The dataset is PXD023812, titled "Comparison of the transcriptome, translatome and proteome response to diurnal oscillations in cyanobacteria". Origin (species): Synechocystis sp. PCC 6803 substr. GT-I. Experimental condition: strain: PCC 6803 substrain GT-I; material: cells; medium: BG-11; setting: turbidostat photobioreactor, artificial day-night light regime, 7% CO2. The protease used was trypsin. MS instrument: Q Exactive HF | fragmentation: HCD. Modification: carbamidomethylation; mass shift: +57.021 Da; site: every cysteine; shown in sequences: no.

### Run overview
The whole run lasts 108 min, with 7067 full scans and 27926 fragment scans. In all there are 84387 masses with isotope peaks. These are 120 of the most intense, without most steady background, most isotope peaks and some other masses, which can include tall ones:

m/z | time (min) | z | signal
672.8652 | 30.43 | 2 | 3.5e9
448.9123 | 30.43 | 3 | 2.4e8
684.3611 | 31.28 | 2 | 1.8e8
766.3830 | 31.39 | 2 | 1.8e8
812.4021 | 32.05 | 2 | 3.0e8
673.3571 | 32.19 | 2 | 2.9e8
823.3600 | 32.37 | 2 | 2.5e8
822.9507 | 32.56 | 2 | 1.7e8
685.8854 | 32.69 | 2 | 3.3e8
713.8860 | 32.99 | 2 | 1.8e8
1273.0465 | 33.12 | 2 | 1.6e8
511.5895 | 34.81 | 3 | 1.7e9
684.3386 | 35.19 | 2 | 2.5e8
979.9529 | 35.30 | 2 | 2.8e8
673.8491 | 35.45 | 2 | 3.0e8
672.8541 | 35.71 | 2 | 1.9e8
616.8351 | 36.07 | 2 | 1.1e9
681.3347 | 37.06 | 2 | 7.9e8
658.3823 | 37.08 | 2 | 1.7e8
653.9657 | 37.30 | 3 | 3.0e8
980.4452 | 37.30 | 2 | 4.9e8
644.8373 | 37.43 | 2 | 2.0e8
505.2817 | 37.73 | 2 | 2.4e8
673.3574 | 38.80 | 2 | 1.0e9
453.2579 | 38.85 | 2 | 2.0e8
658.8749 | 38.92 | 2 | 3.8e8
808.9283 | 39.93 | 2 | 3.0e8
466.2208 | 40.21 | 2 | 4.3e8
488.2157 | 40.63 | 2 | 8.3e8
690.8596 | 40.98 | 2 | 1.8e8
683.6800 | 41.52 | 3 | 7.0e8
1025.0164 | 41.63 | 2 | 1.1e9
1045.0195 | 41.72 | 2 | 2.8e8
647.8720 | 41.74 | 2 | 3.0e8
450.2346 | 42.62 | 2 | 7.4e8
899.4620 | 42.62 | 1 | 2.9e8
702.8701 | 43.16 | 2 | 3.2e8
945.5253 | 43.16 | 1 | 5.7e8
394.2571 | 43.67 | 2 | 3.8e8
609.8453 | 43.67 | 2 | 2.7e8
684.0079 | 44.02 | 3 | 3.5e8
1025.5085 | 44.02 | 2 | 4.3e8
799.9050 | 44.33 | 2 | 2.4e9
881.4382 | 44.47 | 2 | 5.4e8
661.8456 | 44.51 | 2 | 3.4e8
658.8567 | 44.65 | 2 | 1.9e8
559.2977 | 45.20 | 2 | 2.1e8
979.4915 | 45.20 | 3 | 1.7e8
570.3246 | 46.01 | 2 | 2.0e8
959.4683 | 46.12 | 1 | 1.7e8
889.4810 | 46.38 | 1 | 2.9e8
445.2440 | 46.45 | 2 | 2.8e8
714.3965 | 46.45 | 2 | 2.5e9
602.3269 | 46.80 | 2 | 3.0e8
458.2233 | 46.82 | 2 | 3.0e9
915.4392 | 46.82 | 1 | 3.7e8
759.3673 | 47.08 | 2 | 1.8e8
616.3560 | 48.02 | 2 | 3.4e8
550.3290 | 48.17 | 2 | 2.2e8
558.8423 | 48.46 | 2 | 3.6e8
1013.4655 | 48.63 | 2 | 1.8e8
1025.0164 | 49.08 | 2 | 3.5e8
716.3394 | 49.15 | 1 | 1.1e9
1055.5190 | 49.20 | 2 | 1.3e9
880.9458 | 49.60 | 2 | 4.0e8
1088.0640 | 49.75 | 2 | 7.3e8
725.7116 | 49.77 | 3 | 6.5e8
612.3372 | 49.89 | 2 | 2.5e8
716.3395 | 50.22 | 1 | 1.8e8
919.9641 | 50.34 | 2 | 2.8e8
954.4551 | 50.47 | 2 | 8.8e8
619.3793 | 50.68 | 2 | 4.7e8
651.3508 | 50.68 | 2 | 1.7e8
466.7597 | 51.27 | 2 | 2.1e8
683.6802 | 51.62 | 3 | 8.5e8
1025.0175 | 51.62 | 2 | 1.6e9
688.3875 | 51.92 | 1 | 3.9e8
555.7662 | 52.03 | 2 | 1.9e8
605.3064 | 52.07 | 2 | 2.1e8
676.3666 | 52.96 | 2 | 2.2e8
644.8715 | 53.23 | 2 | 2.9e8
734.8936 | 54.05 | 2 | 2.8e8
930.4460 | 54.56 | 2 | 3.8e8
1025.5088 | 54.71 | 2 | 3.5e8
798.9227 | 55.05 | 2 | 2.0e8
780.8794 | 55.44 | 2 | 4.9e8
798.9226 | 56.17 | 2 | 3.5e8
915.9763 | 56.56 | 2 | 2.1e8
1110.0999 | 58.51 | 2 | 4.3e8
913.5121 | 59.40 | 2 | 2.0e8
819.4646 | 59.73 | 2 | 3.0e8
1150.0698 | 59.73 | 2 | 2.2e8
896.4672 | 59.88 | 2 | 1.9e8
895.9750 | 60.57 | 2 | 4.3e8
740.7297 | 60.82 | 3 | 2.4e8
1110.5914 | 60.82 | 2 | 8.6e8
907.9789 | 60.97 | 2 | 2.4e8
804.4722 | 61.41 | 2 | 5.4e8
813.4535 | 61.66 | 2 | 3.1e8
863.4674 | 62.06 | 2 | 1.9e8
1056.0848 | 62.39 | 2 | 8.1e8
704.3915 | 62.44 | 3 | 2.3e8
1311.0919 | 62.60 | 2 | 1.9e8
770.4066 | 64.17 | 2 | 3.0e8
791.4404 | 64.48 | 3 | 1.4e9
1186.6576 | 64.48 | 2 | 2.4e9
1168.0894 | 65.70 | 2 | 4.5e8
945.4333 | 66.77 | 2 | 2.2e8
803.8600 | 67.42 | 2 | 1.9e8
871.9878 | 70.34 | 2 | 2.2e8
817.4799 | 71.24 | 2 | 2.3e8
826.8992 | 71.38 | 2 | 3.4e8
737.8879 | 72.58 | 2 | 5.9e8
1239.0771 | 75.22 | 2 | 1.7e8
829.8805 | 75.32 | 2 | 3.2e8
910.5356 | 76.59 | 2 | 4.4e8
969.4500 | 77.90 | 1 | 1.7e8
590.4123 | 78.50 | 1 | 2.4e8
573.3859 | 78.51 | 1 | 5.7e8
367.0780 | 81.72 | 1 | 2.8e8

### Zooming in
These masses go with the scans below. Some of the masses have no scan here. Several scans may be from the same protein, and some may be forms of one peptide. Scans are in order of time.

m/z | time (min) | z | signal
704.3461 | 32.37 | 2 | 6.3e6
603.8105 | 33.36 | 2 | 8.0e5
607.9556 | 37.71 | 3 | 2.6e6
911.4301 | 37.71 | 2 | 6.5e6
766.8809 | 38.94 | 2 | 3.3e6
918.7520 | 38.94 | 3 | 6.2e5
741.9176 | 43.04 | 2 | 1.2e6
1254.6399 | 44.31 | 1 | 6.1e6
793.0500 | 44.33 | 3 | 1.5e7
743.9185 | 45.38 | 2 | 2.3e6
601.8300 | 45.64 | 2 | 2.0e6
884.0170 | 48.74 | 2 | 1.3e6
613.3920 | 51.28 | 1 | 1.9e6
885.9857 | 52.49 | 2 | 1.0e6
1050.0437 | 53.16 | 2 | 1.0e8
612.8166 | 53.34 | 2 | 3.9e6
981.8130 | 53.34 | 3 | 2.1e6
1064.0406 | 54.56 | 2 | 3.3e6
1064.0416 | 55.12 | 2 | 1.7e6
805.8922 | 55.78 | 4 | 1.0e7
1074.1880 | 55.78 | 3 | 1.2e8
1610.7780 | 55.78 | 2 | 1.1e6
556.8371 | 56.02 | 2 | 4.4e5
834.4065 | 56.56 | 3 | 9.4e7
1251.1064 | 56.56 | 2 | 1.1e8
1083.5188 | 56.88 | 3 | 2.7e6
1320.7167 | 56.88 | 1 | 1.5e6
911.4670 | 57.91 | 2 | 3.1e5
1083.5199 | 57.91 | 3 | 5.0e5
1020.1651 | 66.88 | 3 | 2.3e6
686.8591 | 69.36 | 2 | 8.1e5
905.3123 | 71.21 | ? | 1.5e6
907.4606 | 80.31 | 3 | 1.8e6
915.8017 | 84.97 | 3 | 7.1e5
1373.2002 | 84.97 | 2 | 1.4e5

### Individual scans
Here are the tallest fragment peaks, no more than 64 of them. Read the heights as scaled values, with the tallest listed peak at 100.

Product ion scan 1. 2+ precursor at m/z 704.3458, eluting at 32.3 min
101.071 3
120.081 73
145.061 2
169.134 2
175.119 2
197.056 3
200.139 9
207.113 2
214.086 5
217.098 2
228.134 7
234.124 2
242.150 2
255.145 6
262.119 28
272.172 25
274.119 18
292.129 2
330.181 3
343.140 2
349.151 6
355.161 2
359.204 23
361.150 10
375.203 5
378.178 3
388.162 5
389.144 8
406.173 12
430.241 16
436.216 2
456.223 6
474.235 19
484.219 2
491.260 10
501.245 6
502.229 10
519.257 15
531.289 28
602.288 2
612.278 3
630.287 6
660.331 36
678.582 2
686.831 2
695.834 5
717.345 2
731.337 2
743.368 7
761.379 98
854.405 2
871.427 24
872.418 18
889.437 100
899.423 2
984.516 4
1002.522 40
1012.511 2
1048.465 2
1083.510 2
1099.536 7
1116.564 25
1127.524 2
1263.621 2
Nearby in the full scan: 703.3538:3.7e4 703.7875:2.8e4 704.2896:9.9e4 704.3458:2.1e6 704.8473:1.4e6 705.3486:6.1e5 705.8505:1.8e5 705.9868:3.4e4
What each peak is: y1 +R 175.119 | y2 +P 272.172 | y3 +S 359.204 | y4 +A 430.241 | y5 +T 531.289 | y6 +E 660.331 | y7 +T 761.379 | y8 +Q 889.437 | y9 +L 1002.522 | y10 +N 1116.564 | b2 +GS 145.061 | b3 +F 292.129 | b4 +N 406.173 | b5 +L 519.257 | y2-17 255.145 | y7-18 743.368 | y8-18 871.427 | y8-17 872.418 | y8-18^2 436.216 | y9-18 984.516 | y10-17 1099.536 | b3-18 274.119 | b4-18 388.162 | b4-17 389.144 | b5-18 501.245 | b5-17 502.229 | b6-17 630.287 | b7-17 731.337 | a4 378.178 | a5 491.260 | precursor-17^2 695.834 | internal NL-28 200.139 | internal NL 228.134 | internal FN-28 234.124 | internal LQ 242.150 | internal FN 262.119 | internal SFN 349.151 | internal FNL 375.203 | Imm-Q 101.071 | Imm-F 120.081
Candidates:
1) GSFNLQTETASPR: 0.99
From: Acetazolamide conferring resistance protein zam (zam, Q46363)

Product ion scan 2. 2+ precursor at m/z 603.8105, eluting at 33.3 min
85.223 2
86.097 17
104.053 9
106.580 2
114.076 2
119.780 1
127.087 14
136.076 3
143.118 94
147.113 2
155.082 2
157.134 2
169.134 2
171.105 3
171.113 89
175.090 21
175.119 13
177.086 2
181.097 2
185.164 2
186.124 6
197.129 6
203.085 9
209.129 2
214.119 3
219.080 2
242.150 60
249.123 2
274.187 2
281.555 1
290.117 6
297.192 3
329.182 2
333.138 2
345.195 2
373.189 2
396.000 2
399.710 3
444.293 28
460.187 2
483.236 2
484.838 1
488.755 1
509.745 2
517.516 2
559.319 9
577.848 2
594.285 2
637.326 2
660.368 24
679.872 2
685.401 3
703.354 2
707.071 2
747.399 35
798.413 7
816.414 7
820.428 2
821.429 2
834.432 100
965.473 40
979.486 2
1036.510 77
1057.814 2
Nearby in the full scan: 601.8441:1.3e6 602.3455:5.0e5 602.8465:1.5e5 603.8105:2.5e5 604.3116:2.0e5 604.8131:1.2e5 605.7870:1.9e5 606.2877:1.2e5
What each peak is: y1 +R 175.119 | y2 +V 274.187 | y4 +GL 444.293 | y5 +D 559.319 | y6 +T 660.368 | y7 +S 747.399 | y8 +S 834.432 | y9 +M 965.473 | y9^2 483.236 | y10 +A 1036.510 | b2 +AV 171.113 | b3 +A 242.150 | b4 +M 373.189 | y8-18 816.414 | a2 143.118 | a4 345.195 | internal AM-28 175.090 | internal AM 203.085 | internal MS 219.080 | internal AMS 290.117 | Imm-L/I 86.097 | Imm-M 104.053
Candidates:
1) AVAMSSTDGLVR: 0.99
From: ATP synthase subunit beta (atpD, P26527)

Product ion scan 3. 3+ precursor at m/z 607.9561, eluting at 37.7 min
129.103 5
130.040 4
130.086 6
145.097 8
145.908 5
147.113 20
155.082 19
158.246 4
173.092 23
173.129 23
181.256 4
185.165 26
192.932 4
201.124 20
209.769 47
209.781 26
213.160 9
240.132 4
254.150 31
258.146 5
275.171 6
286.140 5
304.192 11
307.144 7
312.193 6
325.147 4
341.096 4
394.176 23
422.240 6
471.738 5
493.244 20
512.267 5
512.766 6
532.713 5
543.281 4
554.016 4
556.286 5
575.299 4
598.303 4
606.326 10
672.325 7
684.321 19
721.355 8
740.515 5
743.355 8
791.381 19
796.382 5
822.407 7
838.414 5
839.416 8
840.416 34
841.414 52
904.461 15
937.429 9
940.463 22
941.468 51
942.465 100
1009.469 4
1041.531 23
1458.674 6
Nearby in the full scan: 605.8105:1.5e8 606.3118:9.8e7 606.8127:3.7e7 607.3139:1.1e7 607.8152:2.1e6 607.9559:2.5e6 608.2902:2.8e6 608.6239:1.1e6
What each peak is: y1 +K 147.113 | y2 +C 307.144 | y3 +S 394.176 | y4 +V 493.244 | y5 +I 606.326 | y6 +D 721.355 | y7 +T 822.407 | y8 +D 937.429 | b2 +VL 213.160 | b6 543.281 | b7 +E 672.325 | b8 +A 743.355 | y1-18 129.103 | y1-17 130.086 | b9-18 796.382 | a2 185.165 | internal LGS-18 240.132 | internal LGS 258.146
Candidates:
1) VLGSDAEAAADTDIVSCK: 0.99
From: Acetazolamide conferring resistance protein zam (zam, Q46363)

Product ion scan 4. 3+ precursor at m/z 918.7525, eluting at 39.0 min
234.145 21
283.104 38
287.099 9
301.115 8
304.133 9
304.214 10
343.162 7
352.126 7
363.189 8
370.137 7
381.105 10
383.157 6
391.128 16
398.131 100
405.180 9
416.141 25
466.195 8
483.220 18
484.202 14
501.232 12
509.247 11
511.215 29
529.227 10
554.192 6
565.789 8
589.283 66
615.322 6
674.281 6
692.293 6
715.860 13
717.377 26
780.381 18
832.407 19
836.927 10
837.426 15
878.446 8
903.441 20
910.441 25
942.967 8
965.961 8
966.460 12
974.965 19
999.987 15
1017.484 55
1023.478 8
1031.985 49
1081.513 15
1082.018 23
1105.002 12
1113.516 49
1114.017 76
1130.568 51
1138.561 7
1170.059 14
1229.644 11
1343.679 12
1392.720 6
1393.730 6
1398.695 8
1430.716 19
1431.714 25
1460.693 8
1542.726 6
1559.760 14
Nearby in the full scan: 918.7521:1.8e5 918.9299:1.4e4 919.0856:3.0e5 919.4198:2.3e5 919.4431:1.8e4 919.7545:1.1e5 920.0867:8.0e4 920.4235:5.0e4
What each peak is: y2 +SK 234.145 | y3 +E 363.189 | y5 +PE 589.283 | y6 +K 717.377 | y7 +D 832.407 | y8 +A 903.441 | y9 +N 1017.484 | y9^2 509.247 | y10 +I 1130.568 | y10^2 565.789 | y11 +V 1229.644 | y11^2 615.322 | y12 +N 1343.679 | y13 +S 1430.716 | y13^2 715.860 | y14 +E 1559.760 | y14^2 780.381 | y15^2 +I 836.927 | y16^2 +M(+15.99) 910.441 | y17^2 +E 974.965 | y18^2 +N 1031.985 | y19^2 +Y 1113.516 | y20^2 +L 1170.059 | b3 +EGN 301.115 | b4 +D 416.141 | b5 +L 529.227 | b6 +Y 692.293 | y14-17 1542.726 | y16-64^2 878.446 | y17-64^2 942.967 | y17-18^2 965.961 | y18-64^2 999.987 | y18-17^2 1023.478 | y19-64^2 1081.513 | y19-17^2 1105.002 | b3-18 283.104 | b4-18 398.131 | b5-18 511.215 | b6-18 674.281 | a5 501.232 | internal GND 287.099 | internal NDL 343.162 | internal NEM(+15.99) 391.128 | internal YNEM(+15.99) 554.192 | y15^2+i 837.426 | y17-18^2+i 966.460 | y19-64^2+i 1082.018 | y19^2+i 1114.017 | y13+i 1431.714
Candidates:
1) EGNDLYNEM(+15.99)IESNVINADKPEESK: 0.99
From: ATP synthase subunit beta (atpD, P26527)

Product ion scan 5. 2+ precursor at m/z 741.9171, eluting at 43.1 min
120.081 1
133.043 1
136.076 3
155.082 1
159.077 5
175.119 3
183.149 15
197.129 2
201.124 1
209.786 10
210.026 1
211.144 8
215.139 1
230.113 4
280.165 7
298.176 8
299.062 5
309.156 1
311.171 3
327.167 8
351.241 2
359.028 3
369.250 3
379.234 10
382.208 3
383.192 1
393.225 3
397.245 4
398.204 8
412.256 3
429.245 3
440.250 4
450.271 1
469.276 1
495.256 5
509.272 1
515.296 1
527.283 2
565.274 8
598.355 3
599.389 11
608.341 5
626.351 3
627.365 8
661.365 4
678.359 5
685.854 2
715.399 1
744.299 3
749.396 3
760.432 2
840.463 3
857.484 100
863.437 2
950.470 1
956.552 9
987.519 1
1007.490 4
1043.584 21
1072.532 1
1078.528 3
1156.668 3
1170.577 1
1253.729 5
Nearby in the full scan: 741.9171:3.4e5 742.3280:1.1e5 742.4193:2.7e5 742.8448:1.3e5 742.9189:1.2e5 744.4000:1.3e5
What each peak is: y1 +R 175.119 | y7 661.365 | y8 +V 760.432 | y9 +P 857.484 | y9^2 429.245 | y10 +V 956.552 | y11 +S 1043.584 | y12 +I 1156.668 | y13 +P 1253.729 | y13^2 627.365 | b2 +TG 159.077 | b3 +A 230.113 | b4 +P 327.167 | b5 +I 440.250 | b6 +S 527.283 | b7 +V 626.351 | y9-17 840.463 | b4-18 309.156 | b6-18 509.272 | b7-18 608.341 | a5 412.256 | a7 598.355 | internal PI-28 183.149 | internal VP 197.129 | internal IS 201.124 | internal PI 211.144 | internal TL 215.139 | internal PIS-18 280.165 | internal PIS 298.176 | internal PISV 397.245
Candidates:
1) TGAPISVPVGTGTLGR: 0.99
From: ATP synthase subunit beta (atpD, P26527)

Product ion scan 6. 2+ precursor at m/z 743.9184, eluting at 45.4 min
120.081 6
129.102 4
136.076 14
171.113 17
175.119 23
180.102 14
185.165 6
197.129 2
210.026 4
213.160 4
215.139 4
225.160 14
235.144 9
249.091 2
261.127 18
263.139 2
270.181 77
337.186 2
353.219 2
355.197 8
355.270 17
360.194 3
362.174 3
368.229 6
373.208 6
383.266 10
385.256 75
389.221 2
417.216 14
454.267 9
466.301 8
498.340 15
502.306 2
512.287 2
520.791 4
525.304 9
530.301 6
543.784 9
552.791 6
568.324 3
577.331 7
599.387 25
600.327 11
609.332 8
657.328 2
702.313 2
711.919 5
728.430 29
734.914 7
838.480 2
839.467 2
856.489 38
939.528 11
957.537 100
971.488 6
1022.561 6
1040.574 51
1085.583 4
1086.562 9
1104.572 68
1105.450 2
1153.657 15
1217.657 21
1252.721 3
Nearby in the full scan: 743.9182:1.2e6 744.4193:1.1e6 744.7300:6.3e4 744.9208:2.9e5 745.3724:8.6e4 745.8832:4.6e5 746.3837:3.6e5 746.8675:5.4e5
What each peak is: y1 +R 175.119 | y3 +PI 385.256 | y4 +L 498.340 | y5 +T 599.387 | y6 +E 728.430 | y7 +Q 856.489 | y8 +T 957.537 | y9 +M(+15.99) 1104.572 | y9^2 552.791 | y10 +I 1217.657 | y10^2 609.332 | b2 +LG 171.113 | b3 +V 270.181 | b4 +I 383.266 | b5 +M(+15.99) 530.301 | y3-17 368.229 | y7-18 838.480 | y7-17 839.467 | y8-18 939.528 | y9-64 1040.574 | y9-18 1086.562 | y9-64^2 520.791 | y9-18^2 543.784 | y10-64 1153.657 | y10-64^2 577.331 | y10-18^2 600.327 | y11-64 1252.721 | b5-64 466.301 | b5-18 512.287 | b9-18 971.488 | a4 355.270 | a5 502.306 | precursor-64^2 711.919 | precursor-18^2 734.914 | internal VI-28 185.165 | internal TL-18 197.129 | internal VI 213.160 | internal TL 215.139 | internal M(+15.99)T 249.091 | internal IM(+15.99) 261.127 | internal VIM(+15.99) 360.194 | internal IM(+15.99)T 362.174 | internal GVIM(+15.99) 417.216
Candidates:
1) LGVIM(+15.99)TQETLPIR: 0.99
From: Acetazolamide conferring resistance protein zam (zam, Q46363)

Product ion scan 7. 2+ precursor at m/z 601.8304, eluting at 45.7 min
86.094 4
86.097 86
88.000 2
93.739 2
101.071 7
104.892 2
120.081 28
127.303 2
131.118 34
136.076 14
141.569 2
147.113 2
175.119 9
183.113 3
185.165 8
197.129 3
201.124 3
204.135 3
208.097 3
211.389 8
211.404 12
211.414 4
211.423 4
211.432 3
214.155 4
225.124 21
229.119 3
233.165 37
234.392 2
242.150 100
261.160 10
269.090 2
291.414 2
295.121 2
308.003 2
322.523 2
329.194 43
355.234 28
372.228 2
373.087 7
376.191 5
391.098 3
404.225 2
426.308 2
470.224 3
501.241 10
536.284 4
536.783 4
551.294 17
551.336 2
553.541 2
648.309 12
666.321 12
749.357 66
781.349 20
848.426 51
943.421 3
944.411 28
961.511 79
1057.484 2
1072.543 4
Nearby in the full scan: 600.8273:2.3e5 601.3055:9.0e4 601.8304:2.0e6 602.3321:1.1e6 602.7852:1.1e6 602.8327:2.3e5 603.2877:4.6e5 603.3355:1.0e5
What each peak is: y1 +R 175.119 | y3 +GP 329.194 | y5 +GD 501.241 | y6 +F 648.309 | y7 +T 749.357 | y8 +V 848.426 | y9 +L 961.511 | b2 +LQ 242.150 | b3 +L 355.234 | y10-17 1072.543 | y10-18^2 536.284 | b2-17 225.124 | a2 214.155 | internal VT-18 183.113 | internal VT 201.124 | Imm-L/I 86.097 | Imm-Q 101.071 | Imm-F 120.081 | y10-18^2+i 536.783
Candidates:
1) LQLVTFGDGPR: 0.99
From: Acetazolamide conferring resistance protein zam (zam, Q46363)

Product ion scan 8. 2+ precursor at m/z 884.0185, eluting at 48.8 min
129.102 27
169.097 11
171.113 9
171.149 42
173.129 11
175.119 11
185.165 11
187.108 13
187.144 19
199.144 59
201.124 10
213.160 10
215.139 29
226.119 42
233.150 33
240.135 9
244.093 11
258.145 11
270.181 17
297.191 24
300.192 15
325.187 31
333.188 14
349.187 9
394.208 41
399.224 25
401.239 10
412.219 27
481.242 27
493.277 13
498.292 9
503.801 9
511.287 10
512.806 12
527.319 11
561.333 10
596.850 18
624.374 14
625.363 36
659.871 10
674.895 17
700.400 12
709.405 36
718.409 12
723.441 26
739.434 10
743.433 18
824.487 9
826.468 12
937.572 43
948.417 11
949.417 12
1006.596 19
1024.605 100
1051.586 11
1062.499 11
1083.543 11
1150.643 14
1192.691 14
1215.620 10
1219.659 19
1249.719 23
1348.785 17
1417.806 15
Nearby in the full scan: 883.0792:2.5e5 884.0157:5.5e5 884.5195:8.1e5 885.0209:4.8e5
What each peak is: y2 +LT 233.150 | y8 743.433 | b2 +VV 199.144 | b3 +A 270.181 | b4 +E 399.224 | b5 +K 527.319 | b6 +P 624.374 | b7 +V 723.441 | b8 +T 824.487 | b9 +L 937.572 | b10 +S 1024.605 | b10^2 512.806 | b11^2 +P 561.333 | b12 +A 1192.691 | b12^2 596.850 | b13 +G 1249.719 | b13^2 625.363 | b14 +V 1348.785 | b14^2 674.895 | b15^2 +S 718.409 | y2-18 215.139 | y4-18 401.239 | b10-18 1006.596 | b10-18^2 503.801 | b15-18 1417.806 | b15-18^2 709.405 | a2 171.149 | internal PA 169.097 | internal VA 171.113 | internal VT-28 173.129 | internal VL-28 185.165 | internal VS 187.108 | internal VT 201.124 | internal VL 213.160 | internal PAG 226.119 | internal EK-18 240.135 | internal EK 258.145 | internal SVL 300.192 | internal PAGV 325.187 | internal PAGVS 412.219 | internal PVTLS 498.292 | internal PAGVSV 511.287
Candidates:
1) VVAEKPVTLSPAGVSVLT: 0.99
From: OmpR subfamily (sll1330, P74541)

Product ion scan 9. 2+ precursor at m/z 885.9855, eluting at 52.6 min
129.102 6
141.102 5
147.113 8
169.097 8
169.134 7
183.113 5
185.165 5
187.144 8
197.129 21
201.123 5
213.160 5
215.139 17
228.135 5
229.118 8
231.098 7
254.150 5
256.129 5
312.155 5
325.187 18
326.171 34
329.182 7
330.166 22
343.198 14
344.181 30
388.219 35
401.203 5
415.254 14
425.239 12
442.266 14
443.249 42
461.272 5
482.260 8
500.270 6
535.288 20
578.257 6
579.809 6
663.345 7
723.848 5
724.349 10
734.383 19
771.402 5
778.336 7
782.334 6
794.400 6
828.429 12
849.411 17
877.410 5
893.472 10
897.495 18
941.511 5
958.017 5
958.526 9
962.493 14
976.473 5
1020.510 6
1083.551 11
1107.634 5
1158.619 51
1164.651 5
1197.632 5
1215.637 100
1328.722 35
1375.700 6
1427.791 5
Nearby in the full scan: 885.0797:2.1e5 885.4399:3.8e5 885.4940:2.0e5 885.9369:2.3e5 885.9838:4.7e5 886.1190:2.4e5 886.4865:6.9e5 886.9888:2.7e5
What each peak is: y1 +K 147.113 | y4 +PSG 388.219 | y5 +F 535.288 | y6 +Q 663.345 | y7 +A 734.383 | y8 +D 849.411 | y9 +I 962.493 | y11 +PV 1158.619 | y11^2 579.809 | y12 +G 1215.637 | y13 +I 1328.722 | y14 +V 1427.791 | b2 +IT 215.139 | b3 +Q(+0.98) 344.181 | b4 +V 443.249 | y1-18 129.102 | y12-18 1197.632 | b2-18 197.129 | b3-18 326.171 | b4-18 425.239 | a2 187.144 | a4 415.254 | internal VI-28 185.165 | internal Q(+0.98)V-28 201.123 | internal VI 213.160 | internal Q(+0.98)V 229.118 | internal TQ(+0.98) 231.098 | internal GPV 254.150 | internal TQ(+0.98)V-18 312.155 | internal TQ(+0.98)V 330.166
Candidates:
1) ITQ(+0.98)VIGPVIDAQFPSGK: 0.85
2) ITQVIGPVIDAQFPSGK as its M+1 isotope: 0.10
From: ATP synthase subunit beta (atpD, P26527)

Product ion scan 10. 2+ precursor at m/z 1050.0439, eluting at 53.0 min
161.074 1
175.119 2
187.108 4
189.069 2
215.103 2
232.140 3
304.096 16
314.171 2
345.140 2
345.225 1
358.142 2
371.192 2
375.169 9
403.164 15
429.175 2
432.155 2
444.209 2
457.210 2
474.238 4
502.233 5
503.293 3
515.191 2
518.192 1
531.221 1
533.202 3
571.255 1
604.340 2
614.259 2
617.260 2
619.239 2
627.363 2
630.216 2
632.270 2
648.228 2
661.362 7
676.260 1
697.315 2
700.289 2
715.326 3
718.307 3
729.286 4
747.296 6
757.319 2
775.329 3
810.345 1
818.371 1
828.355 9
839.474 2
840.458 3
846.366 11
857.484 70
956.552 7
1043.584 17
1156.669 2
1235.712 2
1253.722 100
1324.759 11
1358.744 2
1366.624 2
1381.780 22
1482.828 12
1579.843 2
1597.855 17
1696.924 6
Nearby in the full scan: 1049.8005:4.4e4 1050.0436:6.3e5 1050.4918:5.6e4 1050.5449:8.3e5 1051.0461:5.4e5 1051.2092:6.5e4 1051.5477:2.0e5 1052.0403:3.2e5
Relative to scan 5, this peptide measures about 616.25 Da heavier. Shared peaks include scan 5's y1, y7, y9, y10, y11, y12, y13 and y13^2. Shifted by that mass: that scan's b2 to 775.329 (b8 here), b3 to 846.366 (b9 here).
What each peak is: y1 +R 175.119 | y2 +G 232.140 | y3 +L 345.225 | y5 +GT 503.293 | y6 +T 604.340 | y7 +G 661.362 | y9 +PV 857.484 | y10 +V 956.552 | y11 +S 1043.584 | y12 +I 1156.669 | y13 +P 1253.722 | y13^2 627.363 | y14 +A 1324.759 | y15 +G 1381.780 | y16 +T 1482.828 | y17 +D 1597.855 | y18 +V 1696.924 | b2 +GM 189.069 | b3 +D 304.096 | b4 +V 403.164 | b5 +V 502.233 | b6 +D 617.260 | b7 +T 718.307 | b8 +G 775.329 | b9 +A 846.366 | y9-18 839.474 | y9-17 840.458 | y13-18 1235.712 | y17-18 1579.843 | b8-18 757.319 | b9-18 828.355 | a2 161.074 | a4 375.169 | a5 474.238 | a9 818.371 | internal SV 187.108 | internal DV 215.103 | internal DVV 314.171 | internal DTGA 345.140
Candidates:
1) GMDVVDTGAPISVPVGTGTLGR: 0.99
From: ATP synthase subunit beta (atpD, P26527)

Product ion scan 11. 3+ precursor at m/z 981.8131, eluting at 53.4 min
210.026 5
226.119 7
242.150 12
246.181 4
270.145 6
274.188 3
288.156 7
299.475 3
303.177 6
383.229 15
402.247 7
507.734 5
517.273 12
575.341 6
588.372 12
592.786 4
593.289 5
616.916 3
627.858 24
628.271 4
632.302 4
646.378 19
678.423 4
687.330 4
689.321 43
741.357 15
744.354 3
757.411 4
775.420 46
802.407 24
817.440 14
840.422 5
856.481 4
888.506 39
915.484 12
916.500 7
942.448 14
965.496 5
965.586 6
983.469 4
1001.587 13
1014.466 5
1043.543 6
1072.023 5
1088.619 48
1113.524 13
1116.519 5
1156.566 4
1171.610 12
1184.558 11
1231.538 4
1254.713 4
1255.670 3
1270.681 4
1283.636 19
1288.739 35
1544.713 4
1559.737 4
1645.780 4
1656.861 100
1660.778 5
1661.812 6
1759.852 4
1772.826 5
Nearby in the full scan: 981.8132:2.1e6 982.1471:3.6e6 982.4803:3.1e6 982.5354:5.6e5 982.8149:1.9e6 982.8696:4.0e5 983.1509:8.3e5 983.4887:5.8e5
What each peak is: y2 +VR 274.188 | y3 +Q 402.247 | y4 +N(+0.98) 517.273 | y5 +D 632.302 | y6 +G 689.321 | y7 +L 802.407 | y8 +L 915.484 | y9 +Q 1043.543 | y10 +Q 1171.610 | y11 +V 1270.681 | y13 +CE 1559.737 | y14 +T 1660.778 | y15 +V 1759.852 | y17^2 +VA 965.496 | b10 1014.466 | b10^2 507.734 | b11 +V 1113.524 | b12 +A 1184.558 | b12^2 592.786 | b13 +V 1283.636 | b15 +TC 1544.713 | b17 +EV 1772.826 | b22^2 1156.566 | b12^2+i 593.289
Candidates:
1) VQGRN(+0.98)SAGNEVAVTCEVQQLLGDN(+0.98)QVR: 0.45
2) VQGRNSAGN(+0.98)EVAVTCEVQQLLGDN(+0.98)QVR: 0.40
3) VQ(+0.98)GRNSAGNEVAVTCEVQQLLGDN(+0.98)QVR: 0.10
From: ATP synthase subunit beta (atpD, P26527)

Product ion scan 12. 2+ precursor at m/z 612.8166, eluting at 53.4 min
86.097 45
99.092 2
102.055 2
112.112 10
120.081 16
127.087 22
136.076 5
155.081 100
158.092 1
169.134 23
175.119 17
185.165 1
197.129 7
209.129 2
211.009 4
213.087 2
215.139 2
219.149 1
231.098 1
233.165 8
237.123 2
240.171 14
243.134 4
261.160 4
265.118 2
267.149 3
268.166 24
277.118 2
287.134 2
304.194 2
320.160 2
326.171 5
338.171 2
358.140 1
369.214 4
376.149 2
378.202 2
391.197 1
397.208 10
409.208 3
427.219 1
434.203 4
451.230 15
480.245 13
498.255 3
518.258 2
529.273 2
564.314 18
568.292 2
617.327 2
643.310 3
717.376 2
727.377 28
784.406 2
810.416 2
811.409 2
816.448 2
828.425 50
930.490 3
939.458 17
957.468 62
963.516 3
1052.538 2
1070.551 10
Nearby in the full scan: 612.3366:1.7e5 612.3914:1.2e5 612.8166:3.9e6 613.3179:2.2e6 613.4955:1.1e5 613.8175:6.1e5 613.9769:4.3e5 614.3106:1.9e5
What each peak is: y1 +R 175.119 | y8 930.490 | y1-17 158.092 | y2-17 287.134 | a2 267.149 | Imm-L/I 86.097 | Imm-E 102.055 | Imm-F 120.081
Candidates:
1) FFDADVLIER: 0.60
From: Shikimate kinase (aroK, P72796), if the peptide is right

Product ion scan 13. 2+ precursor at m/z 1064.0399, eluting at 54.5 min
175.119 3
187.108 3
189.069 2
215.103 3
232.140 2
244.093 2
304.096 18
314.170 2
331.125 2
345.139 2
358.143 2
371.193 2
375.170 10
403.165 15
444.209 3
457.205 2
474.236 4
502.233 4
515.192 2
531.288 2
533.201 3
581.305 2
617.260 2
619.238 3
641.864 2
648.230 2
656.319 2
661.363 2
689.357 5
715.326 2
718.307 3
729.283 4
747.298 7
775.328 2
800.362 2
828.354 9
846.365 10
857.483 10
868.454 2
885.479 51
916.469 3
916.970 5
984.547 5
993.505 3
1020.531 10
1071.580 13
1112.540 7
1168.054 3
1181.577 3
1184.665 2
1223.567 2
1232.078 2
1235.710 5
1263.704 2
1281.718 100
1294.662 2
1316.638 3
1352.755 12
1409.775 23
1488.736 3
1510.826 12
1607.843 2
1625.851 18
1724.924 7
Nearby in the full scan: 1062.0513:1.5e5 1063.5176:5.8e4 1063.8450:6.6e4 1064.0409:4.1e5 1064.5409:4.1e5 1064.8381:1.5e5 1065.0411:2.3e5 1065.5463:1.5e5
Against scan 10, the neutral mass is about 27.99 Da heavier. The peaks in common include scan 10's b4, b5, b6, b7, b8, b9, y1 and y2. Shifted by that mass: scan 10's y5 to 531.288, y7 to 689.357, y9 to 885.479, y10 to 984.547, y11 to 1071.580.
What each peak is: y1 +R 175.119 | y2 +G 232.140 | y5 +GT(+27.99)L 531.288 | y7 +GT 689.357 | y9 +PV 885.479 | y10 +V 984.547 | y11 +S 1071.580 | y12 +I 1184.665 | y13 +P 1281.718 | y14 +A 1352.755 | y15 +G 1409.775 | y16 +T 1510.826 | y17 +D 1625.851 | y18 +V 1724.924 | b2 +GM 189.069 | b3 +D 304.096 | b4 +V 403.165 | b5 +V 502.233 | b6 +D 617.260 | b7 +T 718.307 | b8 +G 775.328 | b9 +A 846.365 | y9-17 868.454 | y13-18 1263.704 | y17-18 1607.843 | b9-18 828.354 | a4 375.170 | a5 474.236 | internal SV 187.108 | internal DV 215.103 | internal DVV 314.170 | internal DTGA 345.139
Candidates:
1) GMDVVDTGAPISVPVGTGT(+27.99)LGR: 0.80
From: ATP synthase subunit beta (atpD, P26527), if the peptide is right

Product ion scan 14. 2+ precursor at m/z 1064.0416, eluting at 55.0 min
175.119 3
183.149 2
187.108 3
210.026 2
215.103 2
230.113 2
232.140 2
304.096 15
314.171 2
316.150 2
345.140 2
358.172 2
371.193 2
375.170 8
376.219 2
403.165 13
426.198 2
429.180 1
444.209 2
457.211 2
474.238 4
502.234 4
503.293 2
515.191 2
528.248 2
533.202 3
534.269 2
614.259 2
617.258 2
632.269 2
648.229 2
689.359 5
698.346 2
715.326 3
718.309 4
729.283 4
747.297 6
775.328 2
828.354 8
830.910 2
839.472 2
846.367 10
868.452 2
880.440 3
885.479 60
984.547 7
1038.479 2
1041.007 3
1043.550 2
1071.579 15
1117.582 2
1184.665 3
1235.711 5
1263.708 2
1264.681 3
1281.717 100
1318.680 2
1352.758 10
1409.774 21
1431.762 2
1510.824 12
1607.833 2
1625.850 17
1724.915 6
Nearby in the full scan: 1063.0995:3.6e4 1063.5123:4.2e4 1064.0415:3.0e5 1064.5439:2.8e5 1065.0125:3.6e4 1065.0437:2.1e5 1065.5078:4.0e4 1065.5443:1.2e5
Compared with scan 10, the neutral mass is about 28.00 Da heavier. Recurring here: that scan's b5, b6, b7, b8, b9, y1, y2 and y5. Moved by the same mass: scan 10's y7 to 689.359, y9 to 885.479, y10 to 984.547, y11 to 1071.579, y12 to 1184.665.
What each peak is: y1 +R 175.119 | y2 +G 232.140 | y5 +GTL 503.293 | y7 +GT(+27.99) 689.359 | y9 +PV 885.479 | y10 +V 984.547 | y11 +S 1071.579 | y12 +I 1184.665 | y13 +P 1281.717 | y14 +A 1352.758 | y15 +G 1409.774 | y16 +T 1510.824 | y17 +D 1625.850 | y18 +V 1724.915 | b3 +GMD 304.096 | b4 +V 403.165 | b5 +V 502.234 | b6 +D 617.258 | b7 +T 718.309 | b8 +G 775.328 | b9 +A 846.367 | y9-17 868.452 | y13-18 1263.708 | y13-17 1264.681 | y17-18 1607.833 | b9-18 828.354 | a4 375.170 | a5 474.238 | internal SV 187.108 | internal DV 215.103 | internal TGA 230.113 | internal DVV 314.171 | internal VDT 316.150 | internal DTGA 345.140
Candidates:
1) GMDVVDTGAPISVPVGT(+27.99)GTLGR: 0.85
From: ATP synthase subunit beta (atpD, P26527)

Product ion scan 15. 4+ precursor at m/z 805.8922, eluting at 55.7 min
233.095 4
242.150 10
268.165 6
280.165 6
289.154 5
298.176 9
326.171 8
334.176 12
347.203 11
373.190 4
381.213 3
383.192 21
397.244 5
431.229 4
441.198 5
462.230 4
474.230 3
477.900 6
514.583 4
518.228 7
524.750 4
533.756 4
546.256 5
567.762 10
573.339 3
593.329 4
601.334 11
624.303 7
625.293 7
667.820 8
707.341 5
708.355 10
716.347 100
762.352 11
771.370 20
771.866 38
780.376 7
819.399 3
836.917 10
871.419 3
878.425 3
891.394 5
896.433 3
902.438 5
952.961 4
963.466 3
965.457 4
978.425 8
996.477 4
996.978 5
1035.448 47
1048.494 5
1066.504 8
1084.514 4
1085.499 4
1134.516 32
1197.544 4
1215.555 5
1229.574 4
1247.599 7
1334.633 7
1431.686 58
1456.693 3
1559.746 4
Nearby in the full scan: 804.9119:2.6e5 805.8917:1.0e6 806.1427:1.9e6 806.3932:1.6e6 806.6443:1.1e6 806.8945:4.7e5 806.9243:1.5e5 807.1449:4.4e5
What each peak is: y3 +TAR 347.203 | y4 +D 462.230 | y5 +Y 625.293 | y6 +H 762.352 | y7 +E 891.394 | y8 +S 978.425 | y9 +G 1035.448 | y9^2 518.228 | y10 +V 1134.516 | y10^2 567.762 | y11 +I 1247.599 | y11^2 624.303 | y12 +S 1334.633 | y12^2 667.820 | y13 +P 1431.686 | y13^2 716.347 | y13^3 477.900 | y14 +Q 1559.746 | y14^2 780.376 | y15^2 +L 836.917 | y16^2 +M 902.438 | y17^2 +T 952.961 | y18^2 +S 996.477 | b3 +GIY 334.176 | b4 +P 431.229 | b6 +AV 601.334 | y13-18^2 707.341 | y14-18^2 771.370 | y14-17^2 771.866 | a6 573.339 | internal TM 233.095 | internal LQ 242.150 | internal PAV 268.165 | internal PSI-18 280.165 | internal PSI 298.176 | internal DPL 326.171 | internal MLQ 373.190 | internal PAVD 383.192 | internal PSIV 397.244 | internal DPLD 441.198 | internal PAVDPL 593.329 | y18^2+i 996.978
Candidates:
1) GIYPAVDPLDSTSTMLQPSIVGSEHYDTAR: 0.99
From: ATP synthase subunit beta (atpD, P26527)

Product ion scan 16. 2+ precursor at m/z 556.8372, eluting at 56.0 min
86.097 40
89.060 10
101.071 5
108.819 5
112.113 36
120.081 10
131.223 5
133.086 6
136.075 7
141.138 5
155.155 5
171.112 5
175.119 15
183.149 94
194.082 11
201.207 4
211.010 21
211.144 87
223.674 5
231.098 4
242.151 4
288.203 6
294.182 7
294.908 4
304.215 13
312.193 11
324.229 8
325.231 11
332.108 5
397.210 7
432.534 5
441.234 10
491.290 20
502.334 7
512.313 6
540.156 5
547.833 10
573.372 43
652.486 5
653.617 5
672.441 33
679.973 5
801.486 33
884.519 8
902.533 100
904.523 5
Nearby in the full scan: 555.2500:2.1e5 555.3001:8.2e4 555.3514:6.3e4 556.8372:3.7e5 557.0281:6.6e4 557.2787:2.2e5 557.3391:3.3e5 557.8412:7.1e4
What each peak is: y1 +R 175.119 | y2 +L 288.203 | y4 +TI 502.334 | y5 +A 573.372 | y6 +V 672.441 | y7 +E 801.486 | y8 +T 902.533 | b2 +(+26.02)-LA 211.144 | b3 +T 312.193 | b4 +E 441.234 | y8-18 884.519 | b3-18 294.182 | a1 112.113 | a2 183.149 | precursor-18^2 547.833 | internal VA 171.112 | internal TE 231.098 | Imm-L/I 86.097
Candidates:
1) (+26.02)-LATEVATILR: 0.70
From: Large ribosomal subunit protein uL13 (rplM, P73294), if the peptide is right

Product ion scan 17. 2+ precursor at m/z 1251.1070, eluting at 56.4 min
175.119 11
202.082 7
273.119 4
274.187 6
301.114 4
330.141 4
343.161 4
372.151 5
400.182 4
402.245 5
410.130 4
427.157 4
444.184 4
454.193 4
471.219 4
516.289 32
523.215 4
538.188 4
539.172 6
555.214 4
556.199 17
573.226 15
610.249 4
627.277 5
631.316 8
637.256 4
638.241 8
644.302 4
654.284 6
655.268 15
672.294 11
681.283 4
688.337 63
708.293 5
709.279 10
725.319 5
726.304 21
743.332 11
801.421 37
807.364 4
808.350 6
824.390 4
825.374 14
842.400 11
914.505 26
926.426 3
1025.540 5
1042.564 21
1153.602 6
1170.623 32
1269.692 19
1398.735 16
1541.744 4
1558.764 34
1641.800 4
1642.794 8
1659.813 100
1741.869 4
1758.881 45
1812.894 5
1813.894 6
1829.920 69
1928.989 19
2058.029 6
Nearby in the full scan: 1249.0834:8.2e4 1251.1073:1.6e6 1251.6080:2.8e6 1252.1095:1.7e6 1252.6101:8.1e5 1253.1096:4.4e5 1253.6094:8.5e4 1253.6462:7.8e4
What each peak is: y1 +R 175.119 | y2 +V 274.187 | y3 +Q 402.245 | y4 +N 516.289 | y5 +D 631.316 | y6 +G 688.337 | y7 +L 801.421 | y8 +L 914.505 | y9 +Q 1042.564 | y10 +Q 1170.623 | y11 +V 1269.692 | y12 +E 1398.735 | y13 +C 1558.764 | y14 +T 1659.813 | y15 +V 1758.881 | y16 +A 1829.920 | y17 +V 1928.989 | y18 +E 2058.029 | b2 +NS 202.082 | b3 +A 273.119 | b4 +G 330.141 | b5 +N 444.184 | b6 +E 573.226 | b7 +V 672.294 | b8 +A 743.332 | b9 +V 842.400 | y9-17 1025.540 | y10-17 1153.602 | y13-17 1541.744 | y14-18 1641.800 | y14-17 1642.794 | y15-17 1741.869 | y16-17 1812.894 | b5-17 427.157 | b6-18 555.214 | b6-17 556.199 | b7-18 654.284 | b7-17 655.268 | b8-18 725.319 | b8-17 726.304 | b9-18 824.390 | b9-17 825.374 | b10-17 926.426 | a7 644.302 | internal GNE 301.114 | internal NEV 343.161 | internal AGNE 372.151 | internal GNEV 400.182 | y16-17+i 1813.894
Candidates:
1) NSAGNEVAVTCEVQQLLGDNQVR: 0.99
From: ATP synthase subunit beta (atpD, P26527)

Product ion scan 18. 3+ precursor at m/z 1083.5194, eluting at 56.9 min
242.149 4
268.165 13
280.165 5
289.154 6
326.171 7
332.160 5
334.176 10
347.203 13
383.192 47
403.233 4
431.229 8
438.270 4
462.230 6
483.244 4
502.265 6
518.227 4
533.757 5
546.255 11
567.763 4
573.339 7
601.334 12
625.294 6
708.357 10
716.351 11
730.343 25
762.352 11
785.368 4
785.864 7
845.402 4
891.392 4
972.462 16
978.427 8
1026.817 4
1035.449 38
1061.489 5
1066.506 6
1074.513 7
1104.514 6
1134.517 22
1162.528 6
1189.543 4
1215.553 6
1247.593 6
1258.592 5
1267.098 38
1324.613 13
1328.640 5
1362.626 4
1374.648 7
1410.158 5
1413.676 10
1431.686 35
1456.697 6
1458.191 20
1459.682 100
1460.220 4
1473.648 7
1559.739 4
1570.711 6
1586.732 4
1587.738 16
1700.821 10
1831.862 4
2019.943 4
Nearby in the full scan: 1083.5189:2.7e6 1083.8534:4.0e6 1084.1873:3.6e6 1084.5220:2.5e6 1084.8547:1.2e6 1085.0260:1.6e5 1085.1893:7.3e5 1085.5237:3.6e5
Against scan 15, the neutral mass is about 28.00 Da heavier. Recurring here: scan 15's y6, y7, y8, y9, y9^2, y10, y10^2 and y11. Moved by the same mass, divided by the ion's charge: that scan's y12 to 1362.626, y13 to 1459.682, y13^2 to 730.343, y14 to 1587.738.
What each peak is: y3 +TAR 347.203 | y4 +D 462.230 | y5 +Y 625.294 | y6 +H 762.352 | y7 +E 891.392 | y8 +S 978.427 | y9 +G 1035.449 | y9^2 518.227 | y10 +V 1134.517 | y10^2 567.763 | y11 +I 1247.593 | y12 +S(+27.99) 1362.626 | y13 +P 1459.682 | y13^2 730.343 | y14 +Q 1587.738 | y15 +L 1700.821 | y16 +M 1831.862 | y18 +ST 2019.943 | y20^2 +ST 1104.514 | y23^2 +PLD 1267.098 | y24^2 +D 1324.613 | y27^2 +PAV 1458.191 | y27^3 972.462 | y28^3 +Y 1026.817 | b3 +GIY 334.176 | b4 +P 431.229 | b5 +A 502.265 | b6 +V 601.334 | y14-17 1570.711 | y14-18^2 785.368 | y14-17^2 785.864 | y23-17^2 1258.592 | a4 403.233 | a6 573.339 | internal LQ 242.149 | internal PAV 268.165 | internal DPL 326.171 | internal YPA 332.160 | internal PAVD 383.192
Candidates:
1) GIYPAVDPLDSTSTMLQPS(+27.99)IVGSEHYDTAR: 0.90
From: ATP synthase subunit beta (atpD, P26527)

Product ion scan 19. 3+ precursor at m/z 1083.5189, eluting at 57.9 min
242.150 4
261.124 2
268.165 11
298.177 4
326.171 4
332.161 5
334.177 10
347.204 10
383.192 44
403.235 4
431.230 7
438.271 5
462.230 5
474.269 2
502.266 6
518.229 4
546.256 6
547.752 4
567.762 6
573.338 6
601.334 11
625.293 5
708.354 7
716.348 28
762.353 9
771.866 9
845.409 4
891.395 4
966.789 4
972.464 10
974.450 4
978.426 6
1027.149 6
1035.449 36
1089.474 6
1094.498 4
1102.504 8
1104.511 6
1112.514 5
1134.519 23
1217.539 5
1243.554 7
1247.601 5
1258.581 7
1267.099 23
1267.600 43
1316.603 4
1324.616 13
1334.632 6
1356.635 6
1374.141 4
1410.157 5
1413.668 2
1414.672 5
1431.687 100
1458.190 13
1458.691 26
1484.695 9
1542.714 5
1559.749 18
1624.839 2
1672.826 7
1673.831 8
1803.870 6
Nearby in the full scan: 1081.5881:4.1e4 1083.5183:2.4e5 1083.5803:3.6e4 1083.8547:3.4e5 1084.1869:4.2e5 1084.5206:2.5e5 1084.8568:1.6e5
What each peak is: y3 +TAR 347.204 | y4 +D 462.230 | y5 +Y 625.293 | y6 +H 762.353 | y7 +E 891.395 | y8 +S 978.426 | y9 +G 1035.449 | y9^2 518.229 | y10 +V 1134.519 | y10^2 567.762 | y11 +I 1247.601 | y12 +S 1334.632 | y13 +P 1431.687 | y14 +Q 1559.749 | y15 +L 1672.826 | y16 +M 1803.870 | y20^2 1104.511 | y23^2 +PLD 1267.099 | y24^2 +D 1324.616 | y25^2 +V 1374.141 | y27^2 +PA 1458.190 | y27^3 972.464 | b3 +GIY 334.177 | b4 +P 431.230 | b5 +A 502.266 | b6 +V 601.334 | y13-18 1413.668 | y13-17 1414.672 | y14-17 1542.714 | y14-17^2 771.866 | y23-17^2 1258.581 | a4 403.235 | a5 474.269 | a6 573.338 | internal LQ 242.150 | internal YP 261.124 | internal PAV 268.165 | internal PSI 298.177 | internal DPL 326.171 | internal YPA 332.161 | internal PAVD 383.192 | y23^2+i 1267.600 | y27^2+i 1458.691 | y15+i 1673.831
Candidates:
1) GIYPAVDPLDS(+27.99)TSTMLQPSIVGSEHYDTAR: 0.25
2) GIYPAVDPLDSTS(+27.99)TMLQPSIVGSEHYDTAR: 0.25
3) GIYPAVDPLDSTST(+27.99)MLQPSIVGSEHYDTAR: 0.15
4) GIYPAVDPLDST(+27.99)STMLQPSIVGSEHYDTAR: 0.15
From: ATP synthase subunit beta (atpD, P26527)

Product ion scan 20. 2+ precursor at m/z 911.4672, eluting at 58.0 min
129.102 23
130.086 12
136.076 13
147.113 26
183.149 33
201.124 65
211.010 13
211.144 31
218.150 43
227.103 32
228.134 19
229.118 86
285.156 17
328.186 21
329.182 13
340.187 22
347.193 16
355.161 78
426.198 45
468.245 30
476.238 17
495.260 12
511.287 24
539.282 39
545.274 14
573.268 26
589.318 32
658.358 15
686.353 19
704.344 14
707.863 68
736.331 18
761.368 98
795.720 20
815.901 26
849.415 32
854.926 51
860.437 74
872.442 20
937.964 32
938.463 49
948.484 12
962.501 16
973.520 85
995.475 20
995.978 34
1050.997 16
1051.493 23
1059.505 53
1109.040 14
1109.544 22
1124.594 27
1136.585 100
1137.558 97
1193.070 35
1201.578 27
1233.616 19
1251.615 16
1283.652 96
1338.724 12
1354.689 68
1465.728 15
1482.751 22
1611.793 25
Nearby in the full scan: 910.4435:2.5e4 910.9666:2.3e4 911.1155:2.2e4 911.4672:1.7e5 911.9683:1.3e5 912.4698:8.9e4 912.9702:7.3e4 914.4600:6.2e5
What each peak is: y1 +K 147.113 | y2 +A 218.150 | y3 +E 347.193 | y4 +E 476.238 | y5 +I 589.318 | y6 +D 704.344 | y7 +G 761.368 | y8 +V 860.437 | y9 +L 973.520 | y10 +Y 1136.585 | y11 +F 1283.652 | y12 +A 1354.689 | y13 +Q 1482.751 | y14 +E 1611.793 | y15^2 +P 854.926 | b2 +LP 211.144 | b3 +E 340.187 | b4 +Q 468.245 | b5 +A 539.282 | b6 +F 686.353 | b7 +Y 849.415 | b8 +L 962.501 | b11 +VGD 1233.616 | y1-18 129.102 | y1-17 130.086 | y2-17 201.124 | y3-18 329.182 | y13-17 1465.728 | a2 183.149 | a5 511.287 | a6 658.358 | internal PE 227.103 | internal DI 229.118 | internal PEQ 355.161 | internal PEQA 426.198 | internal AFYL 495.260 | internal PEQAF 573.268 | internal PEQAFY 736.331 | Imm-Y 136.076
Candidates:
1) LPEQAFYLVGDIEEAK: 0.99
From: ATP synthase subunit beta (atpD, P26527)

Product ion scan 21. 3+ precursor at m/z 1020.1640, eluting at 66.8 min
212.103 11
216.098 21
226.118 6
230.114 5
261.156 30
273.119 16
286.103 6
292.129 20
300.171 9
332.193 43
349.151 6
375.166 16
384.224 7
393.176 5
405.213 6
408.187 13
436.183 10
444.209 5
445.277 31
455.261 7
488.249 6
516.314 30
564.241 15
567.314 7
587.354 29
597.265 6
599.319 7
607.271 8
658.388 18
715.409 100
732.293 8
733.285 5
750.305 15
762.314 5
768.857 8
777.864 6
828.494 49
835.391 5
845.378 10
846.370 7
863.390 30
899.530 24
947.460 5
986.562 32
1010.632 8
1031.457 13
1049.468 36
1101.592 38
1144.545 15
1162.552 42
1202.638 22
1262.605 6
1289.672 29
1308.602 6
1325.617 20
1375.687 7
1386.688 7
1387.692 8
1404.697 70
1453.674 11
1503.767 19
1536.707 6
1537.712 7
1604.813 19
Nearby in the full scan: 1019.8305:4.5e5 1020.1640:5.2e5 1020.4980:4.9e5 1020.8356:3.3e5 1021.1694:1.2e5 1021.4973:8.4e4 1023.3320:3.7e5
What each peak is: y2 +NK 261.156 | y3 +A 332.193 | y4 +L 445.277 | y5 +A 516.314 | y6 +A 587.354 | y7 +A 658.388 | y8 +G 715.409 | y9 +L 828.494 | y10 +A 899.530 | y11 +S 986.562 | y12 +D 1101.592 | y13 +T 1202.638 | y14 +S 1289.672 | y15 +D 1404.697 | y16 +V 1503.767 | y17 +T 1604.813 | b2 +SQ 216.098 | b3 +G 273.119 | b4 +Y 436.183 | b5 +Q 564.241 | b7 +N(+0.98)A 750.305 | b8 +L 863.390 | b9 +W 1049.468 | b10 +L 1162.552 | b11 +Y 1325.617 | b12 +Q 1453.674 | y15-18 1386.688 | b7-18 732.293 | b7-17 733.285 | b8-18 845.378 | b8-17 846.370 | b9-18 1031.457 | b10-18 1144.545 | b13-18 1536.707 | a4 408.187 | a8 835.391 | internal QT-18 212.103 | internal QT 230.114 | internal YQ 292.129 | internal LW 300.171 | internal QGY 349.151 | internal YQT-18 375.166 | internal YQT 393.176 | internal LYQ 405.213 | internal QTVD 444.209 | y15-18+i 1387.692 | b13-18+i 1537.712
Candidates:
1) SQGYQN(+0.98)ALWLYQTVDSTDSALGAAALANK as its M+1 isotope: 0.90
From: Slr1590 protein (slr1590, P72968)

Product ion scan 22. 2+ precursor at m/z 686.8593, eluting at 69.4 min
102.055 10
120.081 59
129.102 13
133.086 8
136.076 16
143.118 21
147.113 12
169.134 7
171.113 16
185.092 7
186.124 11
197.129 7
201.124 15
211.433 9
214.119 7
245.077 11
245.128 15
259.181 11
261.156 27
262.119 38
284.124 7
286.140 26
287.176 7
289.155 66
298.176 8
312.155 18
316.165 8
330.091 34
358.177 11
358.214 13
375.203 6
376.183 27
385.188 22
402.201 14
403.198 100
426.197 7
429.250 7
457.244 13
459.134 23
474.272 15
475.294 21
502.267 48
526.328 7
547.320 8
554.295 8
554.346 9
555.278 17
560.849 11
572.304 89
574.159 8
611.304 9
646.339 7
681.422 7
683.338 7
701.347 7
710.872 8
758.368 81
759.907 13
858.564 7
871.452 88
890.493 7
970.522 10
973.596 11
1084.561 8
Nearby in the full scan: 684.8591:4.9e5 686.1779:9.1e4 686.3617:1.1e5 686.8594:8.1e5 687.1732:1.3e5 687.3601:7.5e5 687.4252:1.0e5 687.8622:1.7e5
What each peak is: y1 +K 147.113 | y2 +N 261.156 | y3 +D 376.183 | y5 +PV 572.304 | y6 +E 701.347 | y7 +G 758.368 | y8 +L 871.452 | y9 +V 970.522 | y10 +N 1084.561 | b2 +(+27.99)-IF 289.155 | b3 +N 403.198 | b4 +V 502.267 | y1-18 129.102 | y3-18 358.177 | y4-18 457.244 | y5-18 554.295 | y5-17 555.278 | y6-18 683.338 | b3-18 385.188 | a3 375.203 | a4 474.272 | internal LG-28 143.118 | internal PV-28 169.134 | internal LG 171.113 | internal NV-28 186.124 | internal PV 197.129 | internal NV 214.119 | internal FN 262.119 | internal GEP 284.124 | internal PVD 312.155 | internal PVDN 426.197 | Imm-E 102.055 | Imm-F 120.081
Candidates:
1) (+27.99)-IFNVLGEPVDNK: 0.90
From: ATP synthase subunit beta (atpD, P26527)

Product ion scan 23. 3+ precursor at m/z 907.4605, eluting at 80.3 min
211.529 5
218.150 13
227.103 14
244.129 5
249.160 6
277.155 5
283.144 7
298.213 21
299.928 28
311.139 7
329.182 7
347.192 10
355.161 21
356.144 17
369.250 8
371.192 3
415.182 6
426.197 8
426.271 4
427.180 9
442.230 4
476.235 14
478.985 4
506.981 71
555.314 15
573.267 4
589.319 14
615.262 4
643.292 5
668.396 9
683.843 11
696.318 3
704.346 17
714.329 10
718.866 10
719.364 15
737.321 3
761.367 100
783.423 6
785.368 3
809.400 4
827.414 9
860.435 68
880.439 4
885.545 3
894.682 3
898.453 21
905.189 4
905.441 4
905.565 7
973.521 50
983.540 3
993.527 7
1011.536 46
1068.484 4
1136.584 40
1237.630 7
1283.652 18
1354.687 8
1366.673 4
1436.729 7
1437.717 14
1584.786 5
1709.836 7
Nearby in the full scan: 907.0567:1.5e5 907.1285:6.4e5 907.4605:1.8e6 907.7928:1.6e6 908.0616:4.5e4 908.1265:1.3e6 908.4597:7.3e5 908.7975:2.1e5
Compared with scan 20, this peptide measures about 898.44 Da heavier. Shared peaks include that scan's y5, y6, y7, y8, y9, y10, y11 and y12. Shifted by that mass: scan 20's b4 to 1366.673 (b13 here), b5 to 1437.717 (b14 here), b6 to 1584.786 (b15 here).
What each peak is: y2 +AK 218.150 | y3 +E 347.192 | y4 +E 476.235 | y5 +I 589.319 | y6 +D 704.346 | y7 +G 761.367 | y8 +V 860.435 | y9 +L 973.521 | y10 +Y 1136.584 | y11 +F 1283.652 | y12 +A 1354.687 | y15 +PEQ(+0.98) 1709.836 | b3 +AIL 298.213 | b4 +A 369.250 | b5 +G 426.271 | b6 +E 555.314 | b7 +L 668.396 | b8 +D 783.423 | b9 +D 898.453 | b10 +L 1011.536 | b12 +PE 1237.630 | b13 +Q(+0.98) 1366.673 | b14 +A 1437.717 | b15 +F 1584.786 | y3-18 329.182 | b9-18 880.439 | b10-18 993.527 | a10 983.540 | internal PE 227.103 | internal YL-28 249.160 | internal YL 277.155 | internal FY-28 283.144 | internal FY 311.139 | internal PEQ(+0.98) 356.144 | internal LAGE 371.192 | internal GELD 415.182 | internal PEQ(+0.98)A 427.180
Candidates:
1) AILAGELDDLPEQ(+0.98)AFYLVGDIEEAK: 0.75
2) AILAGELDDLPEQAFYLVGDIEEAK as its M+1 isotope: 0.25
From: ATP synthase subunit beta (atpD, P26527)

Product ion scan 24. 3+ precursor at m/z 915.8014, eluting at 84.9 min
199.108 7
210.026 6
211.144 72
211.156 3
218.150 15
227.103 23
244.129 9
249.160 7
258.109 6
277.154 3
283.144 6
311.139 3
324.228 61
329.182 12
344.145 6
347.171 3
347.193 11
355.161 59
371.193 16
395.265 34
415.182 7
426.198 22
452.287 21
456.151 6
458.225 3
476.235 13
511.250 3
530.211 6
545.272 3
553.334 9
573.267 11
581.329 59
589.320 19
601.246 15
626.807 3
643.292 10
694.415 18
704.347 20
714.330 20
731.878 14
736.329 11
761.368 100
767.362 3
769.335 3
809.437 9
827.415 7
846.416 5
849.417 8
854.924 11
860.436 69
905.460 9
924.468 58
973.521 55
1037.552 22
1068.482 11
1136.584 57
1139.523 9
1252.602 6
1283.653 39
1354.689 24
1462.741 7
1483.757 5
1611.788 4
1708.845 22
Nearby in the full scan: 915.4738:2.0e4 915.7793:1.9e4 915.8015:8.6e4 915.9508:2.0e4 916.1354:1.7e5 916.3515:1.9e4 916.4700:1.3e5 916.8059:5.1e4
Against scan 20, the neutral mass is about 923.46 Da heavier. The peaks in common include scan 20's y7, y8, y9, y10, y11, y12, y14 and y15^2. Shifted by that mass: that scan's b5 to 1462.741 (b14 here).
What each peak is: y2 +AK 218.150 | y3 +E 347.193 | y4 +E 476.235 | y5 +I 589.320 | y6 +D 704.347 | y7 +G 761.368 | y8 +V 860.436 | y9 +L 973.521 | y10 +Y 1136.584 | y11 +F 1283.653 | y12 +A 1354.689 | y14 +EQ 1611.788 | y15 +P 1708.845 | y15^2 854.924 | b2 +(+26.02)-AI 211.144 | b3 +L 324.228 | b4 +A 395.265 | b5 +G 452.287 | b6 +E 581.329 | b7 +L 694.415 | b8 +D 809.437 | b9 +D 924.468 | b10 +L 1037.552 | b14 1462.741 | y3-18 329.182 | y4-18 458.225 | y15-17^2 846.416 | a6 553.334 | internal PE-28 199.108 | internal PE 227.103 | internal YL-28 249.160 | internal EQ 258.109 | internal YL 277.154 | internal FY-28 283.144 | internal FY 311.139 | internal LDD 344.145 | internal QAF 347.171 | internal PEQ 355.161 | internal LAGE 371.193 | internal GELD 415.182 | internal PEQA 426.198 | internal PEQAF 573.267 | internal PEQAFY 736.329
Candidates:
1) (+26.02)-AILAGELDDLPEQAFYLVGDIEEAK: 0.90
From: ATP synthase subunit beta (atpD, P26527)

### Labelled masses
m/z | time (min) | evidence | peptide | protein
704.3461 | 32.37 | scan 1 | GSFNLQTETASPR | zam
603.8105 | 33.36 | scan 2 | AVAMSSTDGLVR | atpD
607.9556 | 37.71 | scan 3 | VLGSDAEAAADTDIVSCK | zam
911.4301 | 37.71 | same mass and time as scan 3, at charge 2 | VLGSDAEAAADTDIVSCK | zam
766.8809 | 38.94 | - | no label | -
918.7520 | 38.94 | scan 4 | EGNDLYNEM(+15.99)IESNVINADKPEESK | atpD
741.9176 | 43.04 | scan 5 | TGAPISVPVGTGTLGR | atpD
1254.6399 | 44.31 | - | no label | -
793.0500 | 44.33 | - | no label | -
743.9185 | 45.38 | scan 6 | LGVIM(+15.99)TQETLPIR | zam
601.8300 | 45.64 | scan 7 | LQLVTFGDGPR | zam
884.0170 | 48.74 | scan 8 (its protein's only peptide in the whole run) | VVAEKPVTLSPAGVSVLT | OmpR subfamily (P74541) (rests on one peptide)
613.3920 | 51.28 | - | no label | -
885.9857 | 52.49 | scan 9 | ITQ(+0.98)VIGPVIDAQFPSGK | atpD
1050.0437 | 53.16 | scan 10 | GMDVVDTGAPISVPVGTGTLGR | atpD
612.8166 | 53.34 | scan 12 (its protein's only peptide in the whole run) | FFDADVLIER (uncertain) | aroK, if the peptide is right (rests on one peptide)
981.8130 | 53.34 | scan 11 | VQGRN(+0.98)SAGNEVAVTCEVQQLLGDN(+0.98)QVR (site uncertain) | atpD
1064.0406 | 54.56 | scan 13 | GMDVVDTGAPISVPVGTGT(+27.99)LGR (uncertain) | atpD, if the peptide is right
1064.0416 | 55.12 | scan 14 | GMDVVDTGAPISVPVGT(+27.99)GTLGR | atpD
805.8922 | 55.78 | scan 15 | GIYPAVDPLDSTSTMLQPSIVGSEHYDTAR | atpD
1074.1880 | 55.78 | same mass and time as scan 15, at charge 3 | GIYPAVDPLDSTSTMLQPSIVGSEHYDTAR | atpD
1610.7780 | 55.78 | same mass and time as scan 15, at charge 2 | GIYPAVDPLDSTSTMLQPSIVGSEHYDTAR | atpD
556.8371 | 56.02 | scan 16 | (+26.02)-LATEVATILR (uncertain) | rplM, if the peptide is right
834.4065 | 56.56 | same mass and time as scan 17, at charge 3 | NSAGNEVAVTCEVQQLLGDNQVR | atpD
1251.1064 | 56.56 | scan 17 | NSAGNEVAVTCEVQQLLGDNQVR | atpD
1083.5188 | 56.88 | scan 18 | GIYPAVDPLDSTSTMLQPS(+27.99)IVGSEHYDTAR | atpD
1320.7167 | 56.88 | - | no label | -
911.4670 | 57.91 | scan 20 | LPEQAFYLVGDIEEAK | atpD
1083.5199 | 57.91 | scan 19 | GIYPAVDPLDS(+27.99)TSTMLQPSIVGSEHYDTAR (site uncertain) | atpD
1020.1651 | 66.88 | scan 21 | SQGYQN(+0.98)ALWLYQTVDSTDSALGAAALANK as its M+1 isotope | Slr1590 protein (P72968)
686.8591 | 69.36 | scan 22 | (+27.99)-IFNVLGEPVDNK | atpD
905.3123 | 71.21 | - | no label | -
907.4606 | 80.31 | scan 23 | AILAGELDDLPEQ(+0.98)AFYLVGDIEEAK (uncertain) | atpD
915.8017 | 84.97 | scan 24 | (+26.02)-AILAGELDDLPEQAFYLVGDIEEAK | atpD
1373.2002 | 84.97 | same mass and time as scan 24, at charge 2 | (+26.02)-AILAGELDDLPEQAFYLVGDIEEAK | atpD

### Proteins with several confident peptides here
- Scans 1, 3, 6 and 7: 4 peptides of Acetazolamide conferring resistance protein zam (zam, Q46363). These scans cover residues 198-215, 252-262, 414-426 and 432-444 of its 782 residues.
- Scans 2, 4, 5, 9, 10, 11, 14, 15, 17, 18, 19, 20, 22, 23 and 24: 11 peptides of ATP synthase subunit beta (atpD, P26527). These scans cover residues 13-29, 39-111, 198-221, 350-379 and 450-474 of its 483 residues. Scan 13 may belong here too.